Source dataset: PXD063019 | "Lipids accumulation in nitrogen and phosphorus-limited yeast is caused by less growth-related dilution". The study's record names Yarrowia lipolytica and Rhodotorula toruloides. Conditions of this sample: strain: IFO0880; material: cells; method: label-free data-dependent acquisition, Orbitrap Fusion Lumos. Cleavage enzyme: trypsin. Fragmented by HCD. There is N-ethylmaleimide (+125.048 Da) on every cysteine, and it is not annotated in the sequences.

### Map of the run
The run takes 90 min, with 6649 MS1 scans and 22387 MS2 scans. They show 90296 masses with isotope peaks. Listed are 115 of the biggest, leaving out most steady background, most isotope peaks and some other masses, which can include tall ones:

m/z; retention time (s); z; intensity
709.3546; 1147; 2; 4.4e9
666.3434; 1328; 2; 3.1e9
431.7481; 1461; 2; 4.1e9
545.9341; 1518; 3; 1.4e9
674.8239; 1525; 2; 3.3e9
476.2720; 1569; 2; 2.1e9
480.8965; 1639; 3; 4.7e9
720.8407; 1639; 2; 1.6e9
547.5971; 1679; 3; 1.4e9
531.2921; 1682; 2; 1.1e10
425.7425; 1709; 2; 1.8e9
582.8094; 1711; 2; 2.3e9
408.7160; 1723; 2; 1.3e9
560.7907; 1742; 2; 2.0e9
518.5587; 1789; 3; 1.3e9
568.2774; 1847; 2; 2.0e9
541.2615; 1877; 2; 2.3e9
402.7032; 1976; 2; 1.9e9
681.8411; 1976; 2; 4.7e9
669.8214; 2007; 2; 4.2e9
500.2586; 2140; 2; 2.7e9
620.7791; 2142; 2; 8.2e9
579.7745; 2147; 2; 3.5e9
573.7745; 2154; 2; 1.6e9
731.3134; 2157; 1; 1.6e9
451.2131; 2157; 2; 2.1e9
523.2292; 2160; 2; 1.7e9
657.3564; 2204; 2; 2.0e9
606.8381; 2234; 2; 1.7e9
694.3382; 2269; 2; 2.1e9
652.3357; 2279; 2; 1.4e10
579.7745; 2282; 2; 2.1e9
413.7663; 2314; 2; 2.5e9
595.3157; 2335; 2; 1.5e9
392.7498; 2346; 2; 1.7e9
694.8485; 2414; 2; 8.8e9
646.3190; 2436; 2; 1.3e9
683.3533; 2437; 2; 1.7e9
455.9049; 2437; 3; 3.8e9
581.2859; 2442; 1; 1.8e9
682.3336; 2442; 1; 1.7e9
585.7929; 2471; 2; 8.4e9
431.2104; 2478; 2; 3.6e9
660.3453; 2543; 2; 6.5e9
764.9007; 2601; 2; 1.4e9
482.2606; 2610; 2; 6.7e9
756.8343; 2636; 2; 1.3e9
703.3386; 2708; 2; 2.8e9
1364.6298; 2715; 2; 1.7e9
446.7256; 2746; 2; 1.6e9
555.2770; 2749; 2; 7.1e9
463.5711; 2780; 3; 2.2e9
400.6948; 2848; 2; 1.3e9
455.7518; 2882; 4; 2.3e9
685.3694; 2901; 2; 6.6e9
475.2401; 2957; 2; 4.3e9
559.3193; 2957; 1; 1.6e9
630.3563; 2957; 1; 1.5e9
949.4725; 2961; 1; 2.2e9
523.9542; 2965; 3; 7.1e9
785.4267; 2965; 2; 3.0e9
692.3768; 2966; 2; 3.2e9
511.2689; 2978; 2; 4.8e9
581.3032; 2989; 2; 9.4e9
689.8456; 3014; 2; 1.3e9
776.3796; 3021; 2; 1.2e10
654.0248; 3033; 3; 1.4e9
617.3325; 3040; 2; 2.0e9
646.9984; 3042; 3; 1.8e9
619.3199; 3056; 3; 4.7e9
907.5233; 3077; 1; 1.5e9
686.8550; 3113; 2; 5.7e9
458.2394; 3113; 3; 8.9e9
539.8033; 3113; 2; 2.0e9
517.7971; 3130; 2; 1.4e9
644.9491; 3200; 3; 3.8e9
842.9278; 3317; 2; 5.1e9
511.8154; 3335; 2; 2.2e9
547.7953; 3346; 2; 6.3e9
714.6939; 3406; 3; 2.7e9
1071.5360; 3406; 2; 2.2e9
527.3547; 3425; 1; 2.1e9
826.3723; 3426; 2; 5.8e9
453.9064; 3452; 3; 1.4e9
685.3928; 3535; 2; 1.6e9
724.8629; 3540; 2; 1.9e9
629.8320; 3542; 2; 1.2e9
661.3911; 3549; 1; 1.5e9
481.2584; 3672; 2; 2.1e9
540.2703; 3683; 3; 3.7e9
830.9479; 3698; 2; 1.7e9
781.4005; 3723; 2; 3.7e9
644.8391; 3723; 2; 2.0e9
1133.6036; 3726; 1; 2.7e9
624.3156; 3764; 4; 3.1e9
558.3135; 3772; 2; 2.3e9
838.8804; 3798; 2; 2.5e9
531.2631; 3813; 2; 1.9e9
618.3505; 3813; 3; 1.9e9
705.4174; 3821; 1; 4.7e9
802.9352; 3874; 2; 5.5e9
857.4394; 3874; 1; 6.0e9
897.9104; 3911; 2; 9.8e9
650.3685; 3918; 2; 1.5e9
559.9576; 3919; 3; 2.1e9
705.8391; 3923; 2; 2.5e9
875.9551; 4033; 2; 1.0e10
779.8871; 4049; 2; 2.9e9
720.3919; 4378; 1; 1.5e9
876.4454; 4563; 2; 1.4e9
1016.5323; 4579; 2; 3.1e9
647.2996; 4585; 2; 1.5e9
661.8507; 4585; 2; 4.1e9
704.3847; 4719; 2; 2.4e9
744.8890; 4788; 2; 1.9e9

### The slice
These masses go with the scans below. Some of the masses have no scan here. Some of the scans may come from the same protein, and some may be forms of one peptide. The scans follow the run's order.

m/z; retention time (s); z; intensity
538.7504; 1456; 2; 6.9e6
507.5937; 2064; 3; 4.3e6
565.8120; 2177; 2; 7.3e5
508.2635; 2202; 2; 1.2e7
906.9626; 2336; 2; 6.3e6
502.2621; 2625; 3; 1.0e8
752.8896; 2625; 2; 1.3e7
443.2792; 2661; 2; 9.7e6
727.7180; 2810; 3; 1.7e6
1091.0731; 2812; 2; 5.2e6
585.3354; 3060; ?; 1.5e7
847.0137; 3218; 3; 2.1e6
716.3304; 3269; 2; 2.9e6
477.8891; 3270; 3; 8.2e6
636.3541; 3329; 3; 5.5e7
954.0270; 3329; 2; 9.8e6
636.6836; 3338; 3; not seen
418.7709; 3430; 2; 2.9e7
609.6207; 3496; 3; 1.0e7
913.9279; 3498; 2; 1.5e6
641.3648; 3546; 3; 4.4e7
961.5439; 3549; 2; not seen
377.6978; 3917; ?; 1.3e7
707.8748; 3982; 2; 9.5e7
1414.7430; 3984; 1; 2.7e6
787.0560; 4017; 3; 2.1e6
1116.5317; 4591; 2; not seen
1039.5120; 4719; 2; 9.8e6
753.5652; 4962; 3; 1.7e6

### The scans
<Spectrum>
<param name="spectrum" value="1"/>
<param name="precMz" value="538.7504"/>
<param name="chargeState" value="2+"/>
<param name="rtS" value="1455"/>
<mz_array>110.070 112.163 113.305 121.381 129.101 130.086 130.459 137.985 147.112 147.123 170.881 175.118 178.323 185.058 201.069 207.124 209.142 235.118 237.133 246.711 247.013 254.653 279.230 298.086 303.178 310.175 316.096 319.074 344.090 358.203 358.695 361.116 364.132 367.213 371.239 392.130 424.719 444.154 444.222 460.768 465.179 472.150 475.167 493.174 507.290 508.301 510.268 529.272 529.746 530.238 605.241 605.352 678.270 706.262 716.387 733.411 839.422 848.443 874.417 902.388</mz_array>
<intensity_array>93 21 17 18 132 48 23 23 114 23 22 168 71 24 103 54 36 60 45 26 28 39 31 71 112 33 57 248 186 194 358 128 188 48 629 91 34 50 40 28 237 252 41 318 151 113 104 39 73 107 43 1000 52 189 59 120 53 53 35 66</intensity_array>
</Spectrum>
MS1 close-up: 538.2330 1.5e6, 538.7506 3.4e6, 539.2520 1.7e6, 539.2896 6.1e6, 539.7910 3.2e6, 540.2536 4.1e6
Marked peaks: none
Interpretation: no peptide assigned

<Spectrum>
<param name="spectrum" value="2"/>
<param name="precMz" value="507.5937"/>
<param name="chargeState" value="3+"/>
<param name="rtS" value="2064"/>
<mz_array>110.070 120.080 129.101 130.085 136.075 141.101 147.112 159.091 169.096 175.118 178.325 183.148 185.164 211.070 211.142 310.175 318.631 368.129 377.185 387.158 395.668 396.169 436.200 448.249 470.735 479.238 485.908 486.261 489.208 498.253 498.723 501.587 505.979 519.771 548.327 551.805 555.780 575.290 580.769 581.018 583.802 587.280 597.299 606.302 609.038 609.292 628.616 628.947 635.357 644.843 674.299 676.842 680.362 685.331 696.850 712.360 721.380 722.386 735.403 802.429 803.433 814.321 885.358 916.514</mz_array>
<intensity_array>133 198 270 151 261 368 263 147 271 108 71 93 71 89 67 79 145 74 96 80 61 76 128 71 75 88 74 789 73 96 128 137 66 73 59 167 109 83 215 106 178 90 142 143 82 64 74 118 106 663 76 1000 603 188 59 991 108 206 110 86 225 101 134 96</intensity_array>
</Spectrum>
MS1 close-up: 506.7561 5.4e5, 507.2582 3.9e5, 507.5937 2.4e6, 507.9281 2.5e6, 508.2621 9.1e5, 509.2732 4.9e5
Marked peaks:
| m/z | ion |
|---|---|
| 129.101 | y_1-18 |
| 130.085 | y_1-17 |
| 136.075 | imm(Y) |
| 141.101 | a_2 |
| 147.112 | y_1 |
| 159.091 | imm(W) |
| 169.096 | b_2 |
| 310.175 | y_2 |
| 486.261 | precursor-64^3+ |
| 501.587 | precursor-18^3+ |
| 519.771 | y_9^2+ |
| 551.805 | y_10-64^2+ |
| 555.780 | b_10^2+ |
| 575.290 | y_10-17^2+ |
| 583.802 | y_10^2+ |
| 597.299 | b_11-18^2+ |
| 606.302 | b_11^2+ |
| 644.843 | y_11-64^2+ |
| 676.842 | y_11^2+ |
| 680.362 | y_12-64^2+ |
| 712.360 | y_12^2+ |
| 735.403 | y_7 |
Interpretation: PAWQM[+15.9949]RPGVATYK (95%)

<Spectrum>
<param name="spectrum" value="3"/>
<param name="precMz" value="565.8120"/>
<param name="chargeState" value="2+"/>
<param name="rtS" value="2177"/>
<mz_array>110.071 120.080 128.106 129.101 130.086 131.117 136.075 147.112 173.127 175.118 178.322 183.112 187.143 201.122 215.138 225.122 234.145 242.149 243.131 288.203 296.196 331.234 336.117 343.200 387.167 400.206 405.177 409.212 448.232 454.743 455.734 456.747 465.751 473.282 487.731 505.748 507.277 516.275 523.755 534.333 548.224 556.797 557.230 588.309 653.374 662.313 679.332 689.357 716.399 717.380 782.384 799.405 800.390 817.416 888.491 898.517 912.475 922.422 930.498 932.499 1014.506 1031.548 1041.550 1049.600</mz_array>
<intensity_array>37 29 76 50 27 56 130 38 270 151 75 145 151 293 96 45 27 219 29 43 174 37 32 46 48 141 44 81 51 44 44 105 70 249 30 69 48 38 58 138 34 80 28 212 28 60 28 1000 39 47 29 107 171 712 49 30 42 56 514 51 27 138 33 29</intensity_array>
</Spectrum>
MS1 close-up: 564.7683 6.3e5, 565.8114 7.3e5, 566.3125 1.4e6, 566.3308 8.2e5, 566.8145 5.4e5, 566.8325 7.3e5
Marked peaks:
| m/z | ion |
|---|---|
| 173.127 | a_2 |
| 175.118 | y_1 |
| 183.112 | b_2-18 |
| 187.143 | int TL-28 |
| 201.122 | b_2 |
| 215.138 | int TL |
| 242.149 | int LQ |
| 288.203 | y_2 |
| 296.196 | b_3-18 |
| 343.200 | int TLQ |
| 400.206 | y_7-18^2+ |
| 409.212 | y_7^2+ |
| 456.747 | y_8-18^2+ |
| 465.751 | y_8^2+ |
| 473.282 | y_4 |
| 507.277 | y_9-18^2+ |
| 516.275 | y_9^2+ |
| 588.309 | y_5 |
| 689.357 | y_6 |
| 799.405 | y_7-18 |
| 800.390 | y_7-17 |
| 817.416 | y_7 |
| 930.498 | y_8 |
| 1031.548 | y_9 |
Interpretation: VTLQTDGQIR (99%)

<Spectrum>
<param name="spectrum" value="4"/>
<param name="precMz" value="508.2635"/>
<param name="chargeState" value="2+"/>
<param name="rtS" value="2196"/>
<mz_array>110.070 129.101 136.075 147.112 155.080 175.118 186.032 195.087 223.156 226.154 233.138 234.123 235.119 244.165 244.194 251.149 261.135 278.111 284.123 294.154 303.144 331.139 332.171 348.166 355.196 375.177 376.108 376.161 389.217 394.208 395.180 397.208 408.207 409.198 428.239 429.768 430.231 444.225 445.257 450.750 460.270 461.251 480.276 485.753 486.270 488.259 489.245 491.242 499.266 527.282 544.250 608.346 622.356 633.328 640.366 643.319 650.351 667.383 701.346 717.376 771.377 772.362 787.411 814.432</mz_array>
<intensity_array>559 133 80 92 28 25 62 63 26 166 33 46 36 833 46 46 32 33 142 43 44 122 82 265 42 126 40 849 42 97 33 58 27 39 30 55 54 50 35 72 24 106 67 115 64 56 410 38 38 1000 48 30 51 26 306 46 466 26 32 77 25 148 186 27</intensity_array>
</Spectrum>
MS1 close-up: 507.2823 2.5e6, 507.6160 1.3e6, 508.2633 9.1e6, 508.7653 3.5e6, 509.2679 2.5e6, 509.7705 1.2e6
Marked peaks: none
Interpretation: none found

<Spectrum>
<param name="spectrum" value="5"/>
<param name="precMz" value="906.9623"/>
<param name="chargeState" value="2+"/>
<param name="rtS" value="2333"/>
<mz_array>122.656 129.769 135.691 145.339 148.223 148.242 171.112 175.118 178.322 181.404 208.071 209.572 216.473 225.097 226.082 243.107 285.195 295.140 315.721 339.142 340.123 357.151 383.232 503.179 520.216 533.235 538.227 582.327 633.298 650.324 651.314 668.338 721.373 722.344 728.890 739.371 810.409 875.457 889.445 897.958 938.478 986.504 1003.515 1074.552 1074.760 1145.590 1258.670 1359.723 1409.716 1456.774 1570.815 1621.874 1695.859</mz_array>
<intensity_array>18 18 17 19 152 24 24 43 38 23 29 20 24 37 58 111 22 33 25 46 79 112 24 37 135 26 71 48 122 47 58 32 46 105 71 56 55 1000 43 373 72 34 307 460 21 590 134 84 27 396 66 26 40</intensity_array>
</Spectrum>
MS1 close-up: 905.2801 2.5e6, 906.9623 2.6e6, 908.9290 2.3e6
Marked peaks:
| m/z | ion |
|---|---|
| 175.118 | y_1 |
| 225.097 | b_2-18 |
| 226.082 | b_2-17 |
| 243.107 | b_2 |
| 339.142 | b_3-18 |
| 340.123 | b_3-17 |
| 357.151 | b_3 |
| 538.227 | b_5-17 |
| 582.327 | int PTLAAQ |
| 650.324 | b_6-18 |
| 651.314 | b_6-17 |
| 668.338 | b_6 |
| 722.344 | b_7-17 |
| 728.890 | y_15^2+ |
| 739.371 | b_7 |
| 810.409 | b_8 |
| 875.457 | y_9 |
| 897.958 | precursor-18^2+ |
| 1003.515 | y_10 |
| 1074.552 | y_11 |
| 1145.590 | y_12 |
| 1258.670 | y_13 |
| 1359.723 | y_14 |
| 1456.774 | y_15 |
| 1570.815 | y_16 |
Interpretation: QNNPTLAAQPGSSATSIR (99%)

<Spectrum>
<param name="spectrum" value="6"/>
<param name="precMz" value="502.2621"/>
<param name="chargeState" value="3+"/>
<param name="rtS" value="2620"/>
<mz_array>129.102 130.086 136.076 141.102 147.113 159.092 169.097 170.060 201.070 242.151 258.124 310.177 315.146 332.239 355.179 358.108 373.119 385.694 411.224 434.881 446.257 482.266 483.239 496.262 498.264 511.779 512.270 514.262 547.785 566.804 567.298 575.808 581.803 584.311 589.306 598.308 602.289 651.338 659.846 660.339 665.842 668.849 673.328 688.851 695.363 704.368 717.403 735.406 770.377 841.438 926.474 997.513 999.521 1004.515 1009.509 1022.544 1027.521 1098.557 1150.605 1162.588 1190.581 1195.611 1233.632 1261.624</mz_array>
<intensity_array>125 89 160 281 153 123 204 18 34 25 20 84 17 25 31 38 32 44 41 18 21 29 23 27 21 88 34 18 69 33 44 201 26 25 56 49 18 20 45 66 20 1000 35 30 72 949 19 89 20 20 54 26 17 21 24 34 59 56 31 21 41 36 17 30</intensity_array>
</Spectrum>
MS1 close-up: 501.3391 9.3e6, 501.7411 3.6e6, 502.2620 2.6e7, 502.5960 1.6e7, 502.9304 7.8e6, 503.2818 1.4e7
Compared with scan 2, this peptide measures about 15.99 Da lighter. Recurring here: that scan's b_2, y_1, y_2 and y_7. Moved by the same mass, divided by the ion's charge: that scan's b_10^2+ to 547.785, b_11^2+ to 598.308, y_9^2+ to 511.779, y_10^2+ to 575.808, y_11^2+ to 668.849.
Marked peaks:
| m/z | ion |
|---|---|
| 129.102 | y_1-18 |
| 130.086 | y_1-17 |
| 136.076 | imm(Y) |
| 141.102 | a_2 |
| 147.113 | y_1 |
| 159.092 | imm(W) |
| 169.097 | b_2 |
| 258.124 | int AW |
| 310.177 | y_2 |
| 315.146 | int WQ |
| 355.179 | b_3 |
| 385.694 | b_6^2+ |
| 411.224 | y_3 |
| 446.257 | y_8^2+ |
| 482.266 | y_4 |
| 483.239 | b_4 |
| 496.262 | precursor-18^3+ |
| 511.779 | y_9^2+ |
| 512.270 | b_9^2+ |
| 547.785 | b_10^2+ |
| 566.804 | y_10-18^2+ |
| 567.298 | y_10-17^2+ |
| 575.808 | y_10^2+ |
| 589.306 | b_11-18^2+ |
| 598.308 | b_11^2+ |
| 602.289 | int WQMR |
| 659.846 | y_11-18^2+ |
| 660.339 | y_11-17^2+ |
| 668.849 | y_11^2+ |
| 695.363 | y_12-18^2+ |
| 704.368 | y_12^2+ |
| 717.403 | y_7-18 |
| 735.406 | y_7 |
| 770.377 | b_6 |
| 1022.544 | y_9 |
| 1150.605 | y_10 |
| 1195.611 | b_11 |
Interpretation: PAWQMRPGVATYK (99%)

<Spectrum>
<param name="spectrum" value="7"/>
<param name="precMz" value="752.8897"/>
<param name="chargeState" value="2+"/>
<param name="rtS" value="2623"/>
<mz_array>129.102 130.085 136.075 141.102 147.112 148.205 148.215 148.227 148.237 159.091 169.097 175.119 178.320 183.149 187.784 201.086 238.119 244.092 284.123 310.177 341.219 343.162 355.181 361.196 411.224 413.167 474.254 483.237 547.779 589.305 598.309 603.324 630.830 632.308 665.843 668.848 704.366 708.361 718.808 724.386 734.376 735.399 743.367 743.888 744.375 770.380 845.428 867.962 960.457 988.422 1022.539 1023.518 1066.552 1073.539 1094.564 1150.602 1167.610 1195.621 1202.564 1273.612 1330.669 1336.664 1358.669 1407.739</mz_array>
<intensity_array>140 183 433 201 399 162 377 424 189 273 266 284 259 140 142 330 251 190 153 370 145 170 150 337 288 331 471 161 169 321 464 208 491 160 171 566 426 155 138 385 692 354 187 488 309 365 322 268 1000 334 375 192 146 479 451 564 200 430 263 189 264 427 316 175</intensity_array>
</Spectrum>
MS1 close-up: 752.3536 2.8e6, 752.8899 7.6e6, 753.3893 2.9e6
Same neutral mass as scan 6, at another charge and at about the same time. The peaks in common include scan 6's y_1, y_2, y_3, y_7, y_9, y_10, y_11^2+ and y_12^2+.
Marked peaks:
| m/z | ion |
|---|---|
| 129.102 | y_1-18 |
| 130.085 | y_1-17 |
| 136.075 | imm(Y) |
| 141.102 | a_2 |
| 147.112 | y_1 |
| 159.091 | imm(W) |
| 169.097 | b_2 |
| 310.177 | y_2 |
| 355.181 | b_3 |
| 411.224 | y_3 |
| 483.237 | b_4 |
| 547.779 | b_10^2+ |
| 589.305 | b_11-18^2+ |
| 598.309 | b_11^2+ |
| 668.848 | y_11^2+ |
| 704.366 | y_12^2+ |
| 735.399 | y_7 |
| 743.888 | precursor-18^2+ |
| 744.375 | precursor-17^2+ |
| 770.380 | b_6 |
| 1022.539 | y_9 |
| 1023.518 | b_9 |
| 1094.564 | b_10 |
| 1150.602 | y_10 |
| 1167.610 | a_11 |
| 1195.621 | b_11 |
| 1330.669 | a_12 |
| 1336.664 | y_11 |
| 1358.669 | b_12 |
| 1407.739 | y_12 |
Interpretation: PAWQMRPGVATYK (99%)

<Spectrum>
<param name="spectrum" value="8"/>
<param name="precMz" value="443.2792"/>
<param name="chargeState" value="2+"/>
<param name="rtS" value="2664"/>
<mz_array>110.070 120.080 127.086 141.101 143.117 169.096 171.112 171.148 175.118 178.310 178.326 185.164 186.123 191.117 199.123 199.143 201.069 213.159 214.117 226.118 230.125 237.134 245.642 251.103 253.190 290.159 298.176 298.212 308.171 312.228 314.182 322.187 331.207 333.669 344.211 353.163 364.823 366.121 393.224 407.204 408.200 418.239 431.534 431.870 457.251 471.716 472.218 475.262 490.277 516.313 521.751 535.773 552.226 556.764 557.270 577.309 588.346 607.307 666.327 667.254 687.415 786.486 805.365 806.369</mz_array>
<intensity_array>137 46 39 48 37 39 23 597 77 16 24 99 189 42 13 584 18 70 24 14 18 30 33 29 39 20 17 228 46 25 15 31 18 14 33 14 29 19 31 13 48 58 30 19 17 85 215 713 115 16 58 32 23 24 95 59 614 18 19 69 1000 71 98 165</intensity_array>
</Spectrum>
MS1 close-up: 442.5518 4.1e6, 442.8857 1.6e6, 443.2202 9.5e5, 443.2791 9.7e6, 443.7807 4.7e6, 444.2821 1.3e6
Marked peaks:
| m/z | ion |
|---|---|
| 143.117 | int LG-28 |
| 171.112 | int LG |
| 171.148 | a_2 |
| 175.118 | y_1 |
| 185.164 | int VL-28 |
| 199.143 | b_2 |
| 213.159 | int VL |
| 298.212 | b_3 |
| 312.228 | int VVL |
| 314.182 | y_3-17 |
| 331.207 | y_3 |
| 344.211 | y_7^2+ |
| 418.239 | y_4 |
| 457.251 | y_5-18 |
| 475.262 | y_5 |
| 588.346 | y_6 |
| 687.415 | y_7 |
| 786.486 | y_8 |
Interpretation: VVVLGSVGR (99%)
Probable co-eluting peptide: NVAVHCSPAFR, charge 3, m/z 442.55; its peaks: b_2 214.117, y_2 322.187, y_3 393.224, y_4 490.277, y_5 577.309, y_6 805.365

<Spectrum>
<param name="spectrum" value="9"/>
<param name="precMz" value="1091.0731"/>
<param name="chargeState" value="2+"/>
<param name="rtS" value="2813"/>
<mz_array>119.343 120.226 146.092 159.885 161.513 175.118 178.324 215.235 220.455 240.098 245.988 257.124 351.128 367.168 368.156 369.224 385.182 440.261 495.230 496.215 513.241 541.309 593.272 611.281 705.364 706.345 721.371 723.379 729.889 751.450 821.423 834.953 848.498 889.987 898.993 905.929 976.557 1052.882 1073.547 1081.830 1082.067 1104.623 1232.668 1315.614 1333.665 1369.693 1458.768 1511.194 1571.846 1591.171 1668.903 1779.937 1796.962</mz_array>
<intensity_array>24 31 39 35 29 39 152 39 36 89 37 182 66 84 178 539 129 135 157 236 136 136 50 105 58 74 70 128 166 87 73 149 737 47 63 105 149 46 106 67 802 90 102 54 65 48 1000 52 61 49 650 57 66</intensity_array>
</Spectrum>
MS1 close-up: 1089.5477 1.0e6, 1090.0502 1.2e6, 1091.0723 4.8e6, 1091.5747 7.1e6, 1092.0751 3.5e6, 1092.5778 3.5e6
Marked peaks:
| m/z | ion |
|---|---|
| 175.118 | y_1 |
| 240.098 | b_2-17 |
| 257.124 | b_2 |
| 367.168 | b_3-18 |
| 368.156 | b_3-17 |
| 369.224 | y_3 |
| 385.182 | b_3 |
| 440.261 | y_4 |
| 495.230 | b_4-18 |
| 496.215 | b_4-17 |
| 513.241 | b_4 |
| 541.309 | y_5 |
| 593.272 | b_5-17 |
| 611.281 | int PEQQQ |
| 705.364 | b_6-18 |
| 706.345 | b_6-17 |
| 721.371 | y_13-17^2+ |
| 723.379 | b_6 |
| 729.889 | y_13^2+ |
| 751.450 | y_7 |
| 834.953 | y_15^2+ |
| 848.498 | y_8 |
| 889.987 | y_16-18^2+ |
| 898.993 | y_16^2+ |
| 976.557 | y_9 |
| 1082.067 | precursor-18^2+ |
| 1104.623 | y_10 |
| 1232.668 | y_11 |
| 1458.768 | y_13 |
| 1571.846 | y_14 |
| 1668.903 | y_15 |
| 1779.937 | y_16-17 |
| 1796.962 | y_16 |
Interpretation: QQQQPLPEQQQPPITAPPR (99%)

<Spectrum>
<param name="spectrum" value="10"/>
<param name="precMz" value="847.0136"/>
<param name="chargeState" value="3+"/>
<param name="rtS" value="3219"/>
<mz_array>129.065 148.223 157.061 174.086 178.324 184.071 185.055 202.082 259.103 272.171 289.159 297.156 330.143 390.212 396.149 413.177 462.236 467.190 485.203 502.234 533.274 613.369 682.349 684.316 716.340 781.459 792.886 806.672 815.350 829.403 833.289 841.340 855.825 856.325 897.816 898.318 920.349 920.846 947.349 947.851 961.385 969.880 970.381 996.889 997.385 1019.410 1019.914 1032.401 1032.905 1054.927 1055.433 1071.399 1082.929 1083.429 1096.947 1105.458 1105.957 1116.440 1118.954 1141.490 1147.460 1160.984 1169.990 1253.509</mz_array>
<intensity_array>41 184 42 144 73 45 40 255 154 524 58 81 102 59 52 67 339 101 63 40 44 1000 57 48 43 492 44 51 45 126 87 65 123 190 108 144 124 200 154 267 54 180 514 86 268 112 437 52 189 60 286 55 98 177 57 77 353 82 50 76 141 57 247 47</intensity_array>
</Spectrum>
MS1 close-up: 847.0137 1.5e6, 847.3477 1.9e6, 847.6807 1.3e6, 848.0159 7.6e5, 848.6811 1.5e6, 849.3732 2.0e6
Marked peaks:
| m/z | ion |
|---|---|
| 174.086 | a_2 |
| 184.071 | b_2-18 |
| 185.055 | b_2-17 |
| 202.082 | b_2 |
| 259.103 | b_3 |
| 289.159 | y_3 |
| 330.143 | b_4 |
| 390.212 | y_4 |
| 413.177 | b_5-18 |
| 485.203 | b_6-17 |
| 502.234 | b_6 |
| 682.349 | b_8-18 |
| 684.316 | y_6 |
| 829.403 | b_9 |
| 1116.440 | b_20-17^2+ |
Interpretation: NSGATAVVEGCGDH[+15.9949]GCEYMTGGR picked at isotope +2 (60%); or NSGATAVVEGCGDHGCEYM[+15.9949]TGGR picked at isotope +2 (20%); or another sequence or form (20%)
The peaks do not settle the modification site.

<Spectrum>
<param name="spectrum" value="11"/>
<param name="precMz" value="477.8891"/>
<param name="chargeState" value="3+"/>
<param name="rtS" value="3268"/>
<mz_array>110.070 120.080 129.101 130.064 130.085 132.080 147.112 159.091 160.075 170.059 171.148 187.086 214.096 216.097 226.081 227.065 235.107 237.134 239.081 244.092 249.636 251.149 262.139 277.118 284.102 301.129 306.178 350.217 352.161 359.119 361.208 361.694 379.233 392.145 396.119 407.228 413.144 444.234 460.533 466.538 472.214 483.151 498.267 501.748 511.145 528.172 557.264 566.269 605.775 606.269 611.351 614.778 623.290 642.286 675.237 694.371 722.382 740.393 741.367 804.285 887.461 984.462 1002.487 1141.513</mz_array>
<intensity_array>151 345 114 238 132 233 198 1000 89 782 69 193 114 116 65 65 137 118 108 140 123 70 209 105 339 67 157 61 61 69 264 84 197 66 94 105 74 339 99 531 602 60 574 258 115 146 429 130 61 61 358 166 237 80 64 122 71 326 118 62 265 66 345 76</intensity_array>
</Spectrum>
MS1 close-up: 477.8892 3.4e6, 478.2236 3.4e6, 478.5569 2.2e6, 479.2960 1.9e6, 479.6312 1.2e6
Marked peaks:
| m/z | ion |
|---|---|
| 110.070 | imm(H) |
| 120.080 | imm(F) |
| 129.101 | y_1-18 |
| 130.085 | y_1-17 |
| 147.112 | y_1 |
| 159.091 | imm(W) |
| 216.097 | int NE-28 |
| 226.081 | int NE-18 |
| 237.134 | int HV |
| 244.092 | int NE |
| 249.636 | y_4^2+ |
| 251.149 | int IH |
| 262.139 | y_2 |
| 277.118 | int FE |
| 284.102 | b_2-17 |
| 301.129 | b_2 |
| 306.178 | y_5^2+ |
| 350.217 | int IHV |
| 352.161 | int HVD |
| 359.119 | int NED |
| 361.208 | y_3 |
| 361.694 | y_6-18^2+ |
| 392.145 | int EDF |
| 413.144 | b_3-17 |
| 444.234 | y_7^2+ |
| 472.214 | precursor-17^3+ |
| 498.267 | y_4 |
| 501.748 | y_8^2+ |
| 528.172 | b_4-17 |
| 557.264 | y_9-18^2+ |
| 566.269 | y_9^2+ |
| 611.351 | y_5 |
| 614.778 | y_10-17^2+ |
| 623.290 | y_10^2+ |
| 675.237 | b_5-17 |
| 722.382 | y_6-18 |
| 740.393 | y_6 |
| 804.285 | b_6-17 |
| 887.461 | y_7 |
| 1002.487 | y_8 |
Interpretation: WNEDFEIHVDK (99%)

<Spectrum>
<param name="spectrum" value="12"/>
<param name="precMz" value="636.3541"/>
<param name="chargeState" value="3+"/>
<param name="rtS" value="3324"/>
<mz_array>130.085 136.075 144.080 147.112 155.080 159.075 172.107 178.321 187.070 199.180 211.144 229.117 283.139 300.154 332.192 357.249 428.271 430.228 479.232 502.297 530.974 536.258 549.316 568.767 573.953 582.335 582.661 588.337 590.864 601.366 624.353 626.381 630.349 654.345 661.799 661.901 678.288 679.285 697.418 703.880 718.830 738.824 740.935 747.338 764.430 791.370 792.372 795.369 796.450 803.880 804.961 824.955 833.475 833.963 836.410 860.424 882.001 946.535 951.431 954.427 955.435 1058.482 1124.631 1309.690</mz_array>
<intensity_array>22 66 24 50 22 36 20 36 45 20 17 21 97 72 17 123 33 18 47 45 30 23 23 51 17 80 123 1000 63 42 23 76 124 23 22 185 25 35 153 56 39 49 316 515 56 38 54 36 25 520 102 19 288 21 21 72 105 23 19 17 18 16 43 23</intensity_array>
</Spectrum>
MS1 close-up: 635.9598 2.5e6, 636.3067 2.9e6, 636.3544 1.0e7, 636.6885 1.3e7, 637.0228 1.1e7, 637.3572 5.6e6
Marked peaks:
| m/z | ion |
|---|---|
| 130.085 | y_1-17 |
| 147.112 | y_1 |
| 283.139 | int PGQ |
| 357.249 | y_3 |
| 588.337 | y_18^3+ |
| 590.864 | y_11^2+ |
| 626.381 | y_12^2+ |
| 630.349 | precursor-18^3+ |
| 661.901 | y_13^2+ |
| 697.418 | y_14^2+ |
| 740.935 | y_15^2+ |
| 796.450 | y_16-17^2+ |
| 804.961 | y_16^2+ |
| 824.955 | y_17-17^2+ |
| 833.475 | y_17^2+ |
| 882.001 | y_18^2+ |
Interpretation: GSPGQSAAAPARPVFGVPLK (99%)

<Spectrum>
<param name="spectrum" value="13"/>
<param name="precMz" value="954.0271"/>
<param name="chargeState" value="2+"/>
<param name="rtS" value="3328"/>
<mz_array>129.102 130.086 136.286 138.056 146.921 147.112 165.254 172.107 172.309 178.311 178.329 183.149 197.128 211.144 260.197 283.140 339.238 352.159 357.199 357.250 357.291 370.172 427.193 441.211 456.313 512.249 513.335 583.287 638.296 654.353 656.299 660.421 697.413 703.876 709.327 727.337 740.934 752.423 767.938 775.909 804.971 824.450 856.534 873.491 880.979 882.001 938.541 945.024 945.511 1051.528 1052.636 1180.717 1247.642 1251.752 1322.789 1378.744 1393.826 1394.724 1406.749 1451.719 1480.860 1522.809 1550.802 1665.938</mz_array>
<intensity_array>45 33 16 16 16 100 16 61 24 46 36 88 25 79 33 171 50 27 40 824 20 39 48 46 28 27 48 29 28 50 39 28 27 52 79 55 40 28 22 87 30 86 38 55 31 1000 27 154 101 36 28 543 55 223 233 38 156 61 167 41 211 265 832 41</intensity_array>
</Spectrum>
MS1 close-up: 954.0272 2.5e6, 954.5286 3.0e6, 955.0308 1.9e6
The same neutral mass as scan 12, in a different charge state and at about the same time. Recurring here: that scan's y_1, y_3, y_14^2+, y_15^2+, y_16^2+ and y_18^2+.
Marked peaks:
| m/z | ion |
|---|---|
| 129.102 | y_1-18 |
| 130.086 | y_1-17 |
| 147.112 | y_1 |
| 183.149 | int PL-28 |
| 197.128 | int PV |
| 211.144 | int PL |
| 260.197 | y_2 |
| 283.140 | int PGQ |
| 339.238 | y_3-18 |
| 357.250 | y_3 |
| 370.172 | int SPGQ |
| 427.193 | b_5 |
| 441.211 | int PGQSA |
| 456.313 | y_4 |
| 512.249 | int PGQSAA |
| 513.335 | y_5 |
| 638.296 | b_8-18 |
| 656.299 | b_8 |
| 697.413 | y_14^2+ |
| 709.327 | b_9-18 |
| 727.337 | b_9 |
| 740.934 | y_15^2+ |
| 775.909 | b_17^2+ |
| 804.971 | y_16^2+ |
| 856.534 | y_8 |
| 873.491 | y_18-17^2+ |
| 880.979 | b_19^2+ |
| 882.001 | y_18^2+ |
| 945.024 | precursor-18^2+ |
| 945.511 | precursor-17^2+ |
| 1051.528 | b_12 |
| 1180.717 | y_11 |
| 1247.642 | b_14 |
| 1251.752 | y_12 |
| 1322.789 | y_13 |
| 1393.826 | y_14 |
| 1394.724 | b_15 |
| 1451.719 | b_16 |
| 1480.860 | y_15 |
| 1522.809 | a_17 |
| 1550.802 | b_17 |
| 1665.938 | y_17 |
Interpretation: GSPGQSAAAPARPVFGVPLK (99%)

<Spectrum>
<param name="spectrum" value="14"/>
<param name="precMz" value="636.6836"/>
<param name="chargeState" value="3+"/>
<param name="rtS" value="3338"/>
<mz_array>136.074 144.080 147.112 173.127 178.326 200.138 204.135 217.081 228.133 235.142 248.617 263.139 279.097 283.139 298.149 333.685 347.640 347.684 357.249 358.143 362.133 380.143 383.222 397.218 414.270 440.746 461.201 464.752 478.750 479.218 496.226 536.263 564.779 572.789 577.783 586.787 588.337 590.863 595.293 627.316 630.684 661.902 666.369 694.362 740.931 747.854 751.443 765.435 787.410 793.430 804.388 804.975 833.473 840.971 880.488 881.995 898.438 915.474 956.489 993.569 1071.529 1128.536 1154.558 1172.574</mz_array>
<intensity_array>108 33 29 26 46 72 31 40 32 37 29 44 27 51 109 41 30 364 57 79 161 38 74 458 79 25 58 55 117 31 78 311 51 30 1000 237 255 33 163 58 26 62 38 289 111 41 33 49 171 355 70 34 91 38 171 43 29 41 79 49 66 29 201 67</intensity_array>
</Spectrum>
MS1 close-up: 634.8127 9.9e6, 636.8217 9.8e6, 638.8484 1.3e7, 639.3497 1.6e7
Marked peaks:
| m/z | ion |
|---|---|
| 147.112 | y_1 |
| 357.249 | y_3 |
| 588.337 | y_18^3+ |
| 590.863 | y_11^2+ |
| 630.684 | precursor-17^3+ |
| 661.902 | y_13^2+ |
| 740.931 | y_15^2+ |
| 804.975 | y_16^2+ |
| 833.473 | y_17^2+ |
| 881.995 | y_18^2+ |
Interpretation: GSPGQSAAAPARPVFGVPLK picked at isotope +1 (65%); or another sequence or form (35%)

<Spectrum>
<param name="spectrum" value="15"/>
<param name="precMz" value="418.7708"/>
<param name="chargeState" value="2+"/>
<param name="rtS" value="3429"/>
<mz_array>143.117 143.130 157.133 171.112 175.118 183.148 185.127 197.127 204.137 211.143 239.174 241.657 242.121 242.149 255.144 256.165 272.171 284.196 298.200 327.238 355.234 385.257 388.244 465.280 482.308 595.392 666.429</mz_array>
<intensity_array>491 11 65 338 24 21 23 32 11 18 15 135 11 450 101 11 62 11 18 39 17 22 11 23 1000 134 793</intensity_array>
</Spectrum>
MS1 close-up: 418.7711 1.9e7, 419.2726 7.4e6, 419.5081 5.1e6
Marked peaks:
| m/z | ion |
|---|---|
| 143.117 | a_2 |
| 157.133 | int AL-28 |
| 171.112 | b_2 |
| 175.118 | y_1 |
| 183.148 | int LP-28 |
| 185.127 | int AL |
| 211.143 | int LP |
| 241.657 | y_4^2+ |
| 242.149 | b_3 |
| 255.144 | y_2-17 |
| 272.171 | y_2 |
| 284.196 | int VAL |
| 298.200 | y_5^2+ |
| 327.238 | a_4 |
| 355.234 | b_4 |
| 385.257 | y_3 |
| 465.280 | y_4-17 |
| 482.308 | y_4 |
| 595.392 | y_5 |
| 666.429 | y_6 |
Interpretation: AVALPLPR (99%)

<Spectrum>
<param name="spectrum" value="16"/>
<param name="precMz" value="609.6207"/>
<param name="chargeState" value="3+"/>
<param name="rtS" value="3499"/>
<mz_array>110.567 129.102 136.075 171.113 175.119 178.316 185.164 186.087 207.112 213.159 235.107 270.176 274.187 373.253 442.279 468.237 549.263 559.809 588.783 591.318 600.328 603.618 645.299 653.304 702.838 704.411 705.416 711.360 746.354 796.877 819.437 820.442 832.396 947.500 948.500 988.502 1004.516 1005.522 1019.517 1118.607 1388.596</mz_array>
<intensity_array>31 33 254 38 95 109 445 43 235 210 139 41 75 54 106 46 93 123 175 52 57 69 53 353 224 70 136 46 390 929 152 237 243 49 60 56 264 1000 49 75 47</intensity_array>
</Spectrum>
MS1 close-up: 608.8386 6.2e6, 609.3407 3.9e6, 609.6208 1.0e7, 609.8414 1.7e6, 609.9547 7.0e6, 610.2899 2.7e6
Marked peaks:
| m/z | ion |
|---|---|
| 136.075 | imm(Y) |
| 175.119 | y_1 |
| 207.112 | a_2 |
| 235.107 | b_2 |
| 588.783 | y_10^2+ |
| 603.618 | precursor-18^3+ |
| 653.304 | y_11^2+ |
| 702.838 | y_12^2+ |
| 746.354 | y_13^2+ |
| 796.877 | y_14^2+ |
| 832.396 | y_15^2+ |
Interpretation: YATSVEGVFAAGDCRR (90%)
Probable co-eluting peptide: VLGQDSMLVVR, charge 2, m/z 608.84; its peaks: b_2 213.159, y_2 274.187, y_3 373.253, y_6 704.411, y_7 819.437, y_8 947.500, y_9 1004.516

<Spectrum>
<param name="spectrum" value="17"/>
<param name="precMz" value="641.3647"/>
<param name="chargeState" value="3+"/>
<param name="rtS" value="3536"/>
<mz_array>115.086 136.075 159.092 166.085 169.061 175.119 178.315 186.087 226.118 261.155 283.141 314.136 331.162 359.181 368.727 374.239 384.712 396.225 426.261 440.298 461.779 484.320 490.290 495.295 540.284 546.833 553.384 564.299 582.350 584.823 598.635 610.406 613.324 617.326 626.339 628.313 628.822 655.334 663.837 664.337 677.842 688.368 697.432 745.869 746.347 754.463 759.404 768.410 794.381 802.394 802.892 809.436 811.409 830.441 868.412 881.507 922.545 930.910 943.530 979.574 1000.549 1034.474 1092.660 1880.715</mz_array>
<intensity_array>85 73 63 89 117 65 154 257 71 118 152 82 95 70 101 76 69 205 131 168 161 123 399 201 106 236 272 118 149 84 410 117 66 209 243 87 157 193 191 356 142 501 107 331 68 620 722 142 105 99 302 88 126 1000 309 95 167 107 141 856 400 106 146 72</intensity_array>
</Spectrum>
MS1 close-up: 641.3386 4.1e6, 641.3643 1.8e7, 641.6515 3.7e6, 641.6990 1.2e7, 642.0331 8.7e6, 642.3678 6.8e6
Marked peaks:
| m/z | ion |
|---|---|
| 226.118 | int GPA |
| 261.155 | y_2 |
| 283.141 | int GPAG |
| 368.727 | b_8-18^2+ |
| 374.239 | y_3 |
| 426.261 | b_9^2+ |
| 440.298 | b_4 |
| 461.779 | b_10^2+ |
| 490.290 | b_11^2+ |
| 546.833 | b_12^2+ |
| 553.384 | b_5 |
| 582.350 | b_13^2+ |
| 584.823 | y_12^2+ |
| 610.406 | b_6 |
| 613.324 | y_13^2+ |
| 617.326 | y_5 |
| 688.368 | y_6 |
| 697.432 | b_7 |
| 754.463 | b_8 |
| 759.404 | y_7 |
| 830.441 | y_8 |
| 922.545 | b_10 |
| 943.530 | y_9 |
| 979.574 | b_11 |
| 1000.549 | y_10 |
| 1092.660 | b_12 |
Interpretation: RVAIIGSGPAGLAAADQLNK (99%)

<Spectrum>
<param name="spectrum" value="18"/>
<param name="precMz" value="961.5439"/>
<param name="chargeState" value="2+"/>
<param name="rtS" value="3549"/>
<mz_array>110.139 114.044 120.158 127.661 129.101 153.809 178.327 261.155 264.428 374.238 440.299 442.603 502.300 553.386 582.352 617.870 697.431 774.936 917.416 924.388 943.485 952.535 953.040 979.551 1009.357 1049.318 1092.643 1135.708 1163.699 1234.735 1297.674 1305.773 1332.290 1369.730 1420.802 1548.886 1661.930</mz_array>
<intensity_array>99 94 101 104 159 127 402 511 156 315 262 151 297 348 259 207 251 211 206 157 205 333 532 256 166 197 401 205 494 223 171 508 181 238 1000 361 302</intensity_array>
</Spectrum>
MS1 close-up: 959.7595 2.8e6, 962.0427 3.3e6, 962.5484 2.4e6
The same neutral mass as scan 17, at another charge and at about the same time. Shared peaks include that scan's b_4, b_5, b_7, b_12, b_13^2+, y_2 and y_3.
Marked peaks:
| m/z | ion |
|---|---|
| 129.101 | y_1-18 |
| 261.155 | y_2 |
| 374.238 | y_3 |
| 440.299 | b_4 |
| 502.300 | y_4 |
| 553.386 | b_5 |
| 582.352 | b_13^2+ |
| 617.870 | b_14^2+ |
| 697.431 | b_7 |
| 774.936 | b_17^2+ |
| 952.535 | precursor-18^2+ |
| 953.040 | precursor-17^2+ |
| 979.551 | b_11 |
| 1092.643 | b_12 |
| 1163.699 | b_13 |
| 1234.735 | b_14 |
| 1305.773 | b_15 |
| 1369.730 | y_15 |
| 1420.802 | b_16 |
| 1661.930 | b_18 |
Interpretation: RVAIIGSGPAGLAAADQLNK (99%)

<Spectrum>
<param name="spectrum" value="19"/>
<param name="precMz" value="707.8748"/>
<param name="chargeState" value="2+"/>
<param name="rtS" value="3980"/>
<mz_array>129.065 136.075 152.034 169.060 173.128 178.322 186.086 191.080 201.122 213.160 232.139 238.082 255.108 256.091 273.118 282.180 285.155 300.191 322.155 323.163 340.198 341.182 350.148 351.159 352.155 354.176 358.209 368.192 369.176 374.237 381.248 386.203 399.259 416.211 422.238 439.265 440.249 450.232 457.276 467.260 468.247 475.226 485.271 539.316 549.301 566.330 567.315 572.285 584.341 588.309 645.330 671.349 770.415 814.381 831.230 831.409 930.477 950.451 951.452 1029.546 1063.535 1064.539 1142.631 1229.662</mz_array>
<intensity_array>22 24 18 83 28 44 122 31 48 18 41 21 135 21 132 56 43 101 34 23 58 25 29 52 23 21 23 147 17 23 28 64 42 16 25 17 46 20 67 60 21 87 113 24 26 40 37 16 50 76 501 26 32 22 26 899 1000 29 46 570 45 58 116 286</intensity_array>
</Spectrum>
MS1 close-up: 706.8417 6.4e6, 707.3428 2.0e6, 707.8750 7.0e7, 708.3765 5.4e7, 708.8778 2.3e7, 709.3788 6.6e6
Marked peaks:
| m/z | ion |
|---|---|
| 169.060 | b_2-17 |
| 173.128 | int SL-28 |
| 186.086 | b_2 |
| 201.122 | int SL |
| 213.160 | int LV |
| 232.139 | y_2 |
| 255.108 | b_3-18 |
| 256.091 | b_3-17 |
| 273.118 | b_3 |
| 282.180 | int SLV-18 |
| 285.155 | int GIN |
| 300.191 | int SLV |
| 358.209 | a_4 |
| 368.192 | b_4-18 |
| 369.176 | b_4-17 |
| 386.203 | b_4 |
| 399.259 | int SLVV |
| 416.211 | y_7^2+ |
| 457.276 | a_5 |
| 467.260 | b_5-18 |
| 468.247 | b_5-17 |
| 475.226 | y_4 |
| 485.271 | b_5 |
| 566.330 | b_6-18 |
| 567.315 | b_6-17 |
| 584.341 | b_6 |
| 588.309 | y_5 |
| 645.330 | y_6 |
| 770.415 | b_7 |
| 814.381 | y_7-17 |
| 831.409 | y_7 |
| 930.477 | y_8 |
| 1029.546 | y_9 |
| 1142.631 | y_10 |
| 1229.662 | y_11 |
Interpretation: GQSLVVWGINEGR (99%)

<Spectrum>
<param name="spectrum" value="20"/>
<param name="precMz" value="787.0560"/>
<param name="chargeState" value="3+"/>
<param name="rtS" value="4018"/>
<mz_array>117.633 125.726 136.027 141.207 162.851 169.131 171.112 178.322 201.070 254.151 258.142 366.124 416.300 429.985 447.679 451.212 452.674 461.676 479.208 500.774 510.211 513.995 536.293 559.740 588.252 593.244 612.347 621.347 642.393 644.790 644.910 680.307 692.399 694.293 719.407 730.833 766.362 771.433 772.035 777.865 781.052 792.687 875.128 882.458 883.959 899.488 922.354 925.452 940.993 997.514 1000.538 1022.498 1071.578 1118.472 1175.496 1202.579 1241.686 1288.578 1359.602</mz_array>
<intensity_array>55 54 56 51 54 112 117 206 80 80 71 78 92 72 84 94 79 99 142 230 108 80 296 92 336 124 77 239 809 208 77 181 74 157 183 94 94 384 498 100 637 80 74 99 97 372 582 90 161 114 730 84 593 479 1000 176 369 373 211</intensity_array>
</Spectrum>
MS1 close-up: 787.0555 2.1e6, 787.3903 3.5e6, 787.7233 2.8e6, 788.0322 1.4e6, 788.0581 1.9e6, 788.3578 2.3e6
Marked peaks:
| m/z | ion |
|---|---|
| 171.112 | int GI |
| 201.070 | a_1 |
| 254.151 | int PVG |
| 366.124 | b_2 |
| 416.300 | y_3 |
| 451.212 | a_3 |
| 452.674 | b_6-18^2+ |
| 461.676 | b_6^2+ |
| 479.208 | b_3 |
| 500.774 | y_8^2+ |
| 510.211 | b_7^2+ |
| 536.293 | y_9^2+ |
| 559.740 | b_8^2+ |
| 588.252 | b_9^2+ |
| 593.244 | b_4 |
| 612.347 | y_11-18^2+ |
| 621.347 | y_11^2+ |
| 642.393 | y_5 |
| 644.790 | b_10^2+ |
| 680.307 | b_11^2+ |
| 694.293 | b_5 |
| 719.407 | y_13^2+ |
| 730.833 | b_12^2+ |
| 771.433 | y_6 |
| 781.052 | precursor-18^3+ |
| 882.458 | y_7-17 |
| 883.959 | y_15^2+ |
| 899.488 | y_7 |
| 922.354 | b_6 |
| 940.993 | y_16^2+ |
| 997.514 | y_17^2+ |
| 1000.538 | y_8 |
| 1071.578 | y_9 |
| 1118.472 | b_8 |
| 1175.496 | b_9 |
| 1241.686 | y_11 |
| 1288.578 | b_10 |
| 1359.602 | b_11 |
Interpretation: CHLNTCPVGIATQEPELRK (99%)

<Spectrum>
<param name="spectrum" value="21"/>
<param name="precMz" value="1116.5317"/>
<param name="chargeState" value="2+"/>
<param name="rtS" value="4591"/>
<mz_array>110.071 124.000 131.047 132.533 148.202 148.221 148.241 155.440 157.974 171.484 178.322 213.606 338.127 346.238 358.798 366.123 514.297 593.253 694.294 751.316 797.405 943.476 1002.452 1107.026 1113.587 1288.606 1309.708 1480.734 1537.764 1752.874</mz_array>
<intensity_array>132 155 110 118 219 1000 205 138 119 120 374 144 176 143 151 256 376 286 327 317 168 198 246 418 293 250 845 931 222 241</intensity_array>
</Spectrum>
Marked peaks:
| m/z | ion |
|---|---|
| 110.071 | imm(H) |
| 338.127 | a_2 |
| 366.123 | b_2 |
| 514.297 | y_4 |
| 593.253 | b_4 |
| 694.294 | b_5 |
| 943.476 | y_8 |
| 1107.026 | precursor-18^2+ |
| 1113.587 | y_10 |
| 1309.708 | y_12 |
| 1537.764 | y_13 |
| 1752.874 | y_15 |
Interpretation: CHLNTCPVGIATQEPELR picked at isotope +1 (90%)

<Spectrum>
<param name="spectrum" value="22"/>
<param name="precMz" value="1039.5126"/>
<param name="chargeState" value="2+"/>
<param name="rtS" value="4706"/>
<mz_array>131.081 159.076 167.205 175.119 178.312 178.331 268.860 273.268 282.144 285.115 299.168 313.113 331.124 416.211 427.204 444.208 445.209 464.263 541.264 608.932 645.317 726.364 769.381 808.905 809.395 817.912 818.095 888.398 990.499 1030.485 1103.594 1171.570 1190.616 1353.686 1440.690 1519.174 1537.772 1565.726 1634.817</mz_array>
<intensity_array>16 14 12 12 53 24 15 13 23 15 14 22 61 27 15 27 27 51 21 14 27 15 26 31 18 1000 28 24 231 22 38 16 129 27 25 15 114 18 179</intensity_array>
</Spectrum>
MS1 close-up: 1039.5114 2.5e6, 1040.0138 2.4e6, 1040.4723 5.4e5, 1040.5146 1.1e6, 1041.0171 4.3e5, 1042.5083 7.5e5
Marked peaks:
| m/z | ion |
|---|---|
| 131.081 | a_2 |
| 159.076 | b_2 |
| 175.119 | y_1 |
| 282.144 | int PPS |
| 313.113 | b_4-18 |
| 331.124 | b_4 |
| 416.211 | a_5 |
| 444.208 | b_5 |
| 445.209 | int PPSY |
| 464.263 | y_4 |
| 541.264 | b_6 |
| 769.381 | y_14^2+ |
| 808.905 | y_15-18^2+ |
| 809.395 | y_15-17^2+ |
| 817.912 | y_15^2+ |
| 888.398 | b_9 |
| 990.499 | y_9 |
| 1103.594 | y_10 |
| 1190.616 | y_11 |
| 1353.686 | y_12 |
| 1440.690 | y_13 |
| 1537.772 | y_14 |
| 1634.817 | y_15 |
Interpretation: SAGDLPPSYSLPSNLDAFAR (99%)

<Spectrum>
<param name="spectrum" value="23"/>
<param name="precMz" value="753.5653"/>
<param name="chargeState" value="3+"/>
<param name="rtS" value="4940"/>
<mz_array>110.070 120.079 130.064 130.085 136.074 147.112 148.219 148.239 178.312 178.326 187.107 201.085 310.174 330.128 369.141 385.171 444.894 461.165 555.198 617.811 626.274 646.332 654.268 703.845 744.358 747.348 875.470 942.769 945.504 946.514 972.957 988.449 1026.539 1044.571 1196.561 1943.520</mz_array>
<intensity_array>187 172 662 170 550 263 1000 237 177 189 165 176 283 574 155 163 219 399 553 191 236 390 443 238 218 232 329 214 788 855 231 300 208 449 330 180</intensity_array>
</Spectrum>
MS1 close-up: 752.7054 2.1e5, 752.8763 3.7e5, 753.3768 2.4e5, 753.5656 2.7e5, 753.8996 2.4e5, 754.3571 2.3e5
Marked peaks: none
Interpretation: unassigned

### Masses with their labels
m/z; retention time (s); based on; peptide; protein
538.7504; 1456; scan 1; not assigned; -
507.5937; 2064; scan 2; PAWQM[+15.9949]RPGVATYK; Glutamate synthase [NADH] (A0A0K3CF34)
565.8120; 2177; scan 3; VTLQTDGQIR; Glutamate synthase [NADH] (A0A0K3CF34)
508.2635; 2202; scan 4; not assigned; -
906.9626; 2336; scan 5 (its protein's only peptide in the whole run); QNNPTLAAQPGSSATSIR; BY PROTMAP: gi|472584944|gb|EMS22519.1| Spt20 family protein [Rhodosporidium toruloides NP11] gi|647400921|emb|CDR46776.1| RHTO0S13e01574g1_1 [Rhodosporidium toruloides] (A0A0K3CRV2) (rests on one peptide)
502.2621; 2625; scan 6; PAWQMRPGVATYK; Glutamate synthase [NADH] (A0A0K3CF34)
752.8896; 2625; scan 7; PAWQMRPGVATYK; Glutamate synthase [NADH] (A0A0K3CF34)
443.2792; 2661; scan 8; VVVLGSVGR; Glutamate synthase [NADH] (A0A0K3CF34)
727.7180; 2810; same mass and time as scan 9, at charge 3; QQQQPLPEQQQPPITAPPR; protein kinase C (A0A0K3CMC6)
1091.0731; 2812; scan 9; QQQQPLPEQQQPPITAPPR; protein kinase C (A0A0K3CMC6)
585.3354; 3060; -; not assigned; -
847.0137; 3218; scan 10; NSGATAVVEGCGDH[+15.9949]GCEYMTGGR picked at isotope +2 (uncertain); Glutamate synthase [NADH] (A0A0K3CF34), if the peptide is right
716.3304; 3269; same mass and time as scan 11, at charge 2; WNEDFEIHVDK; protein kinase C (A0A0K3CMC6)
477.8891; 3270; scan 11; WNEDFEIHVDK; protein kinase C (A0A0K3CMC6)
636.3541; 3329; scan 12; GSPGQSAAAPARPVFGVPLK; BY PROTMAP: gi|647401296|emb|CDR47433.1| RHTO0S14e03642g1_1 [Rhodosporidium toruloides] (A0A0K3C7E0)
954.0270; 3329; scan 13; GSPGQSAAAPARPVFGVPLK; BY PROTMAP: gi|647401296|emb|CDR47433.1| RHTO0S14e03642g1_1 [Rhodosporidium toruloides] (A0A0K3C7E0)
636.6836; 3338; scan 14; GSPGQSAAAPARPVFGVPLK picked at isotope +1 (uncertain); BY PROTMAP: gi|647401296|emb|CDR47433.1| RHTO0S14e03642g1_1 [Rhodosporidium toruloides] (A0A0K3C7E0), if the peptide is right
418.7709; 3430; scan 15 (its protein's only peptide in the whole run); AVALPLPR; BY PROTMAP: gi|472586290|gb|EMS23818.1| rRNA processing protein [Rhodosporidium toruloides NP11] gi|647397624|emb|CDR40811.1| RHTO0S05e07514g1_1 [Rhodosporidium toruloides] (A0A0K3CME6) (rests on one peptide)
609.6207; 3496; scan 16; YATSVEGVFAAGDCRR; Glutamate synthase [NADH] (A0A0K3CF34)
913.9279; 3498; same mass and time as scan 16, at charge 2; YATSVEGVFAAGDCRR; Glutamate synthase [NADH] (A0A0K3CF34)
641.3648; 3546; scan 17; RVAIIGSGPAGLAAADQLNK; Glutamate synthase [NADH] (A0A0K3CF34)
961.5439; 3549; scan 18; RVAIIGSGPAGLAAADQLNK; Glutamate synthase [NADH] (A0A0K3CF34)
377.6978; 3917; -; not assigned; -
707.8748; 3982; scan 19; GQSLVVWGINEGR; Glutamate synthase [NADH] (A0A0K3CF34)
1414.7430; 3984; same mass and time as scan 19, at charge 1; GQSLVVWGINEGR; Glutamate synthase [NADH] (A0A0K3CF34)
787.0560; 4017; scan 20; CHLNTCPVGIATQEPELRK; Glutamate synthase [NADH] (A0A0K3CF34)
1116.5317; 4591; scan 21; CHLNTCPVGIATQEPELR picked at isotope +1; Glutamate synthase [NADH] (A0A0K3CF34)
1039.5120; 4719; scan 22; SAGDLPPSYSLPSNLDAFAR; BY PROTMAP: gi|647401296|emb|CDR47433.1| RHTO0S14e03642g1_1 [Rhodosporidium toruloides] (A0A0K3C7E0)
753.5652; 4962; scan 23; not assigned; -

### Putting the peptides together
- Scans 2, 3, 6, 7, 8, 16, 17, 18, 19, 20 and 21: 8 peptides of Glutamate synthase [NADH] (FGENESH: predicted gene_8.25, A0A0K3CF34). These scans cover residues 1178-1187, 1221-1239, 1303-1315, 1494-1502, 1798-1817 and 2093-2121 of its 2169 residues. Scan 10 may belong here too.
- Scans 9 and 11: 2 peptides of protein kinase C (FGENESH: predicted gene_14.205, A0A0K3CMC6). These scans cover residues 801-811 and 1181-1199 of its 1715 residues.
- Scans 12, 13 and 22: 2 peptides of BY PROTMAP: gi|647401296|emb|CDR47433.1| RHTO0S14e03642g1_1 [Rhodosporidium toruloides] (FGENESH: predicted gene_2.649, A0A0K3C7E0). These scans cover residues 802-821 and 941-960 of its 1267 residues. Scan 14 may belong here too.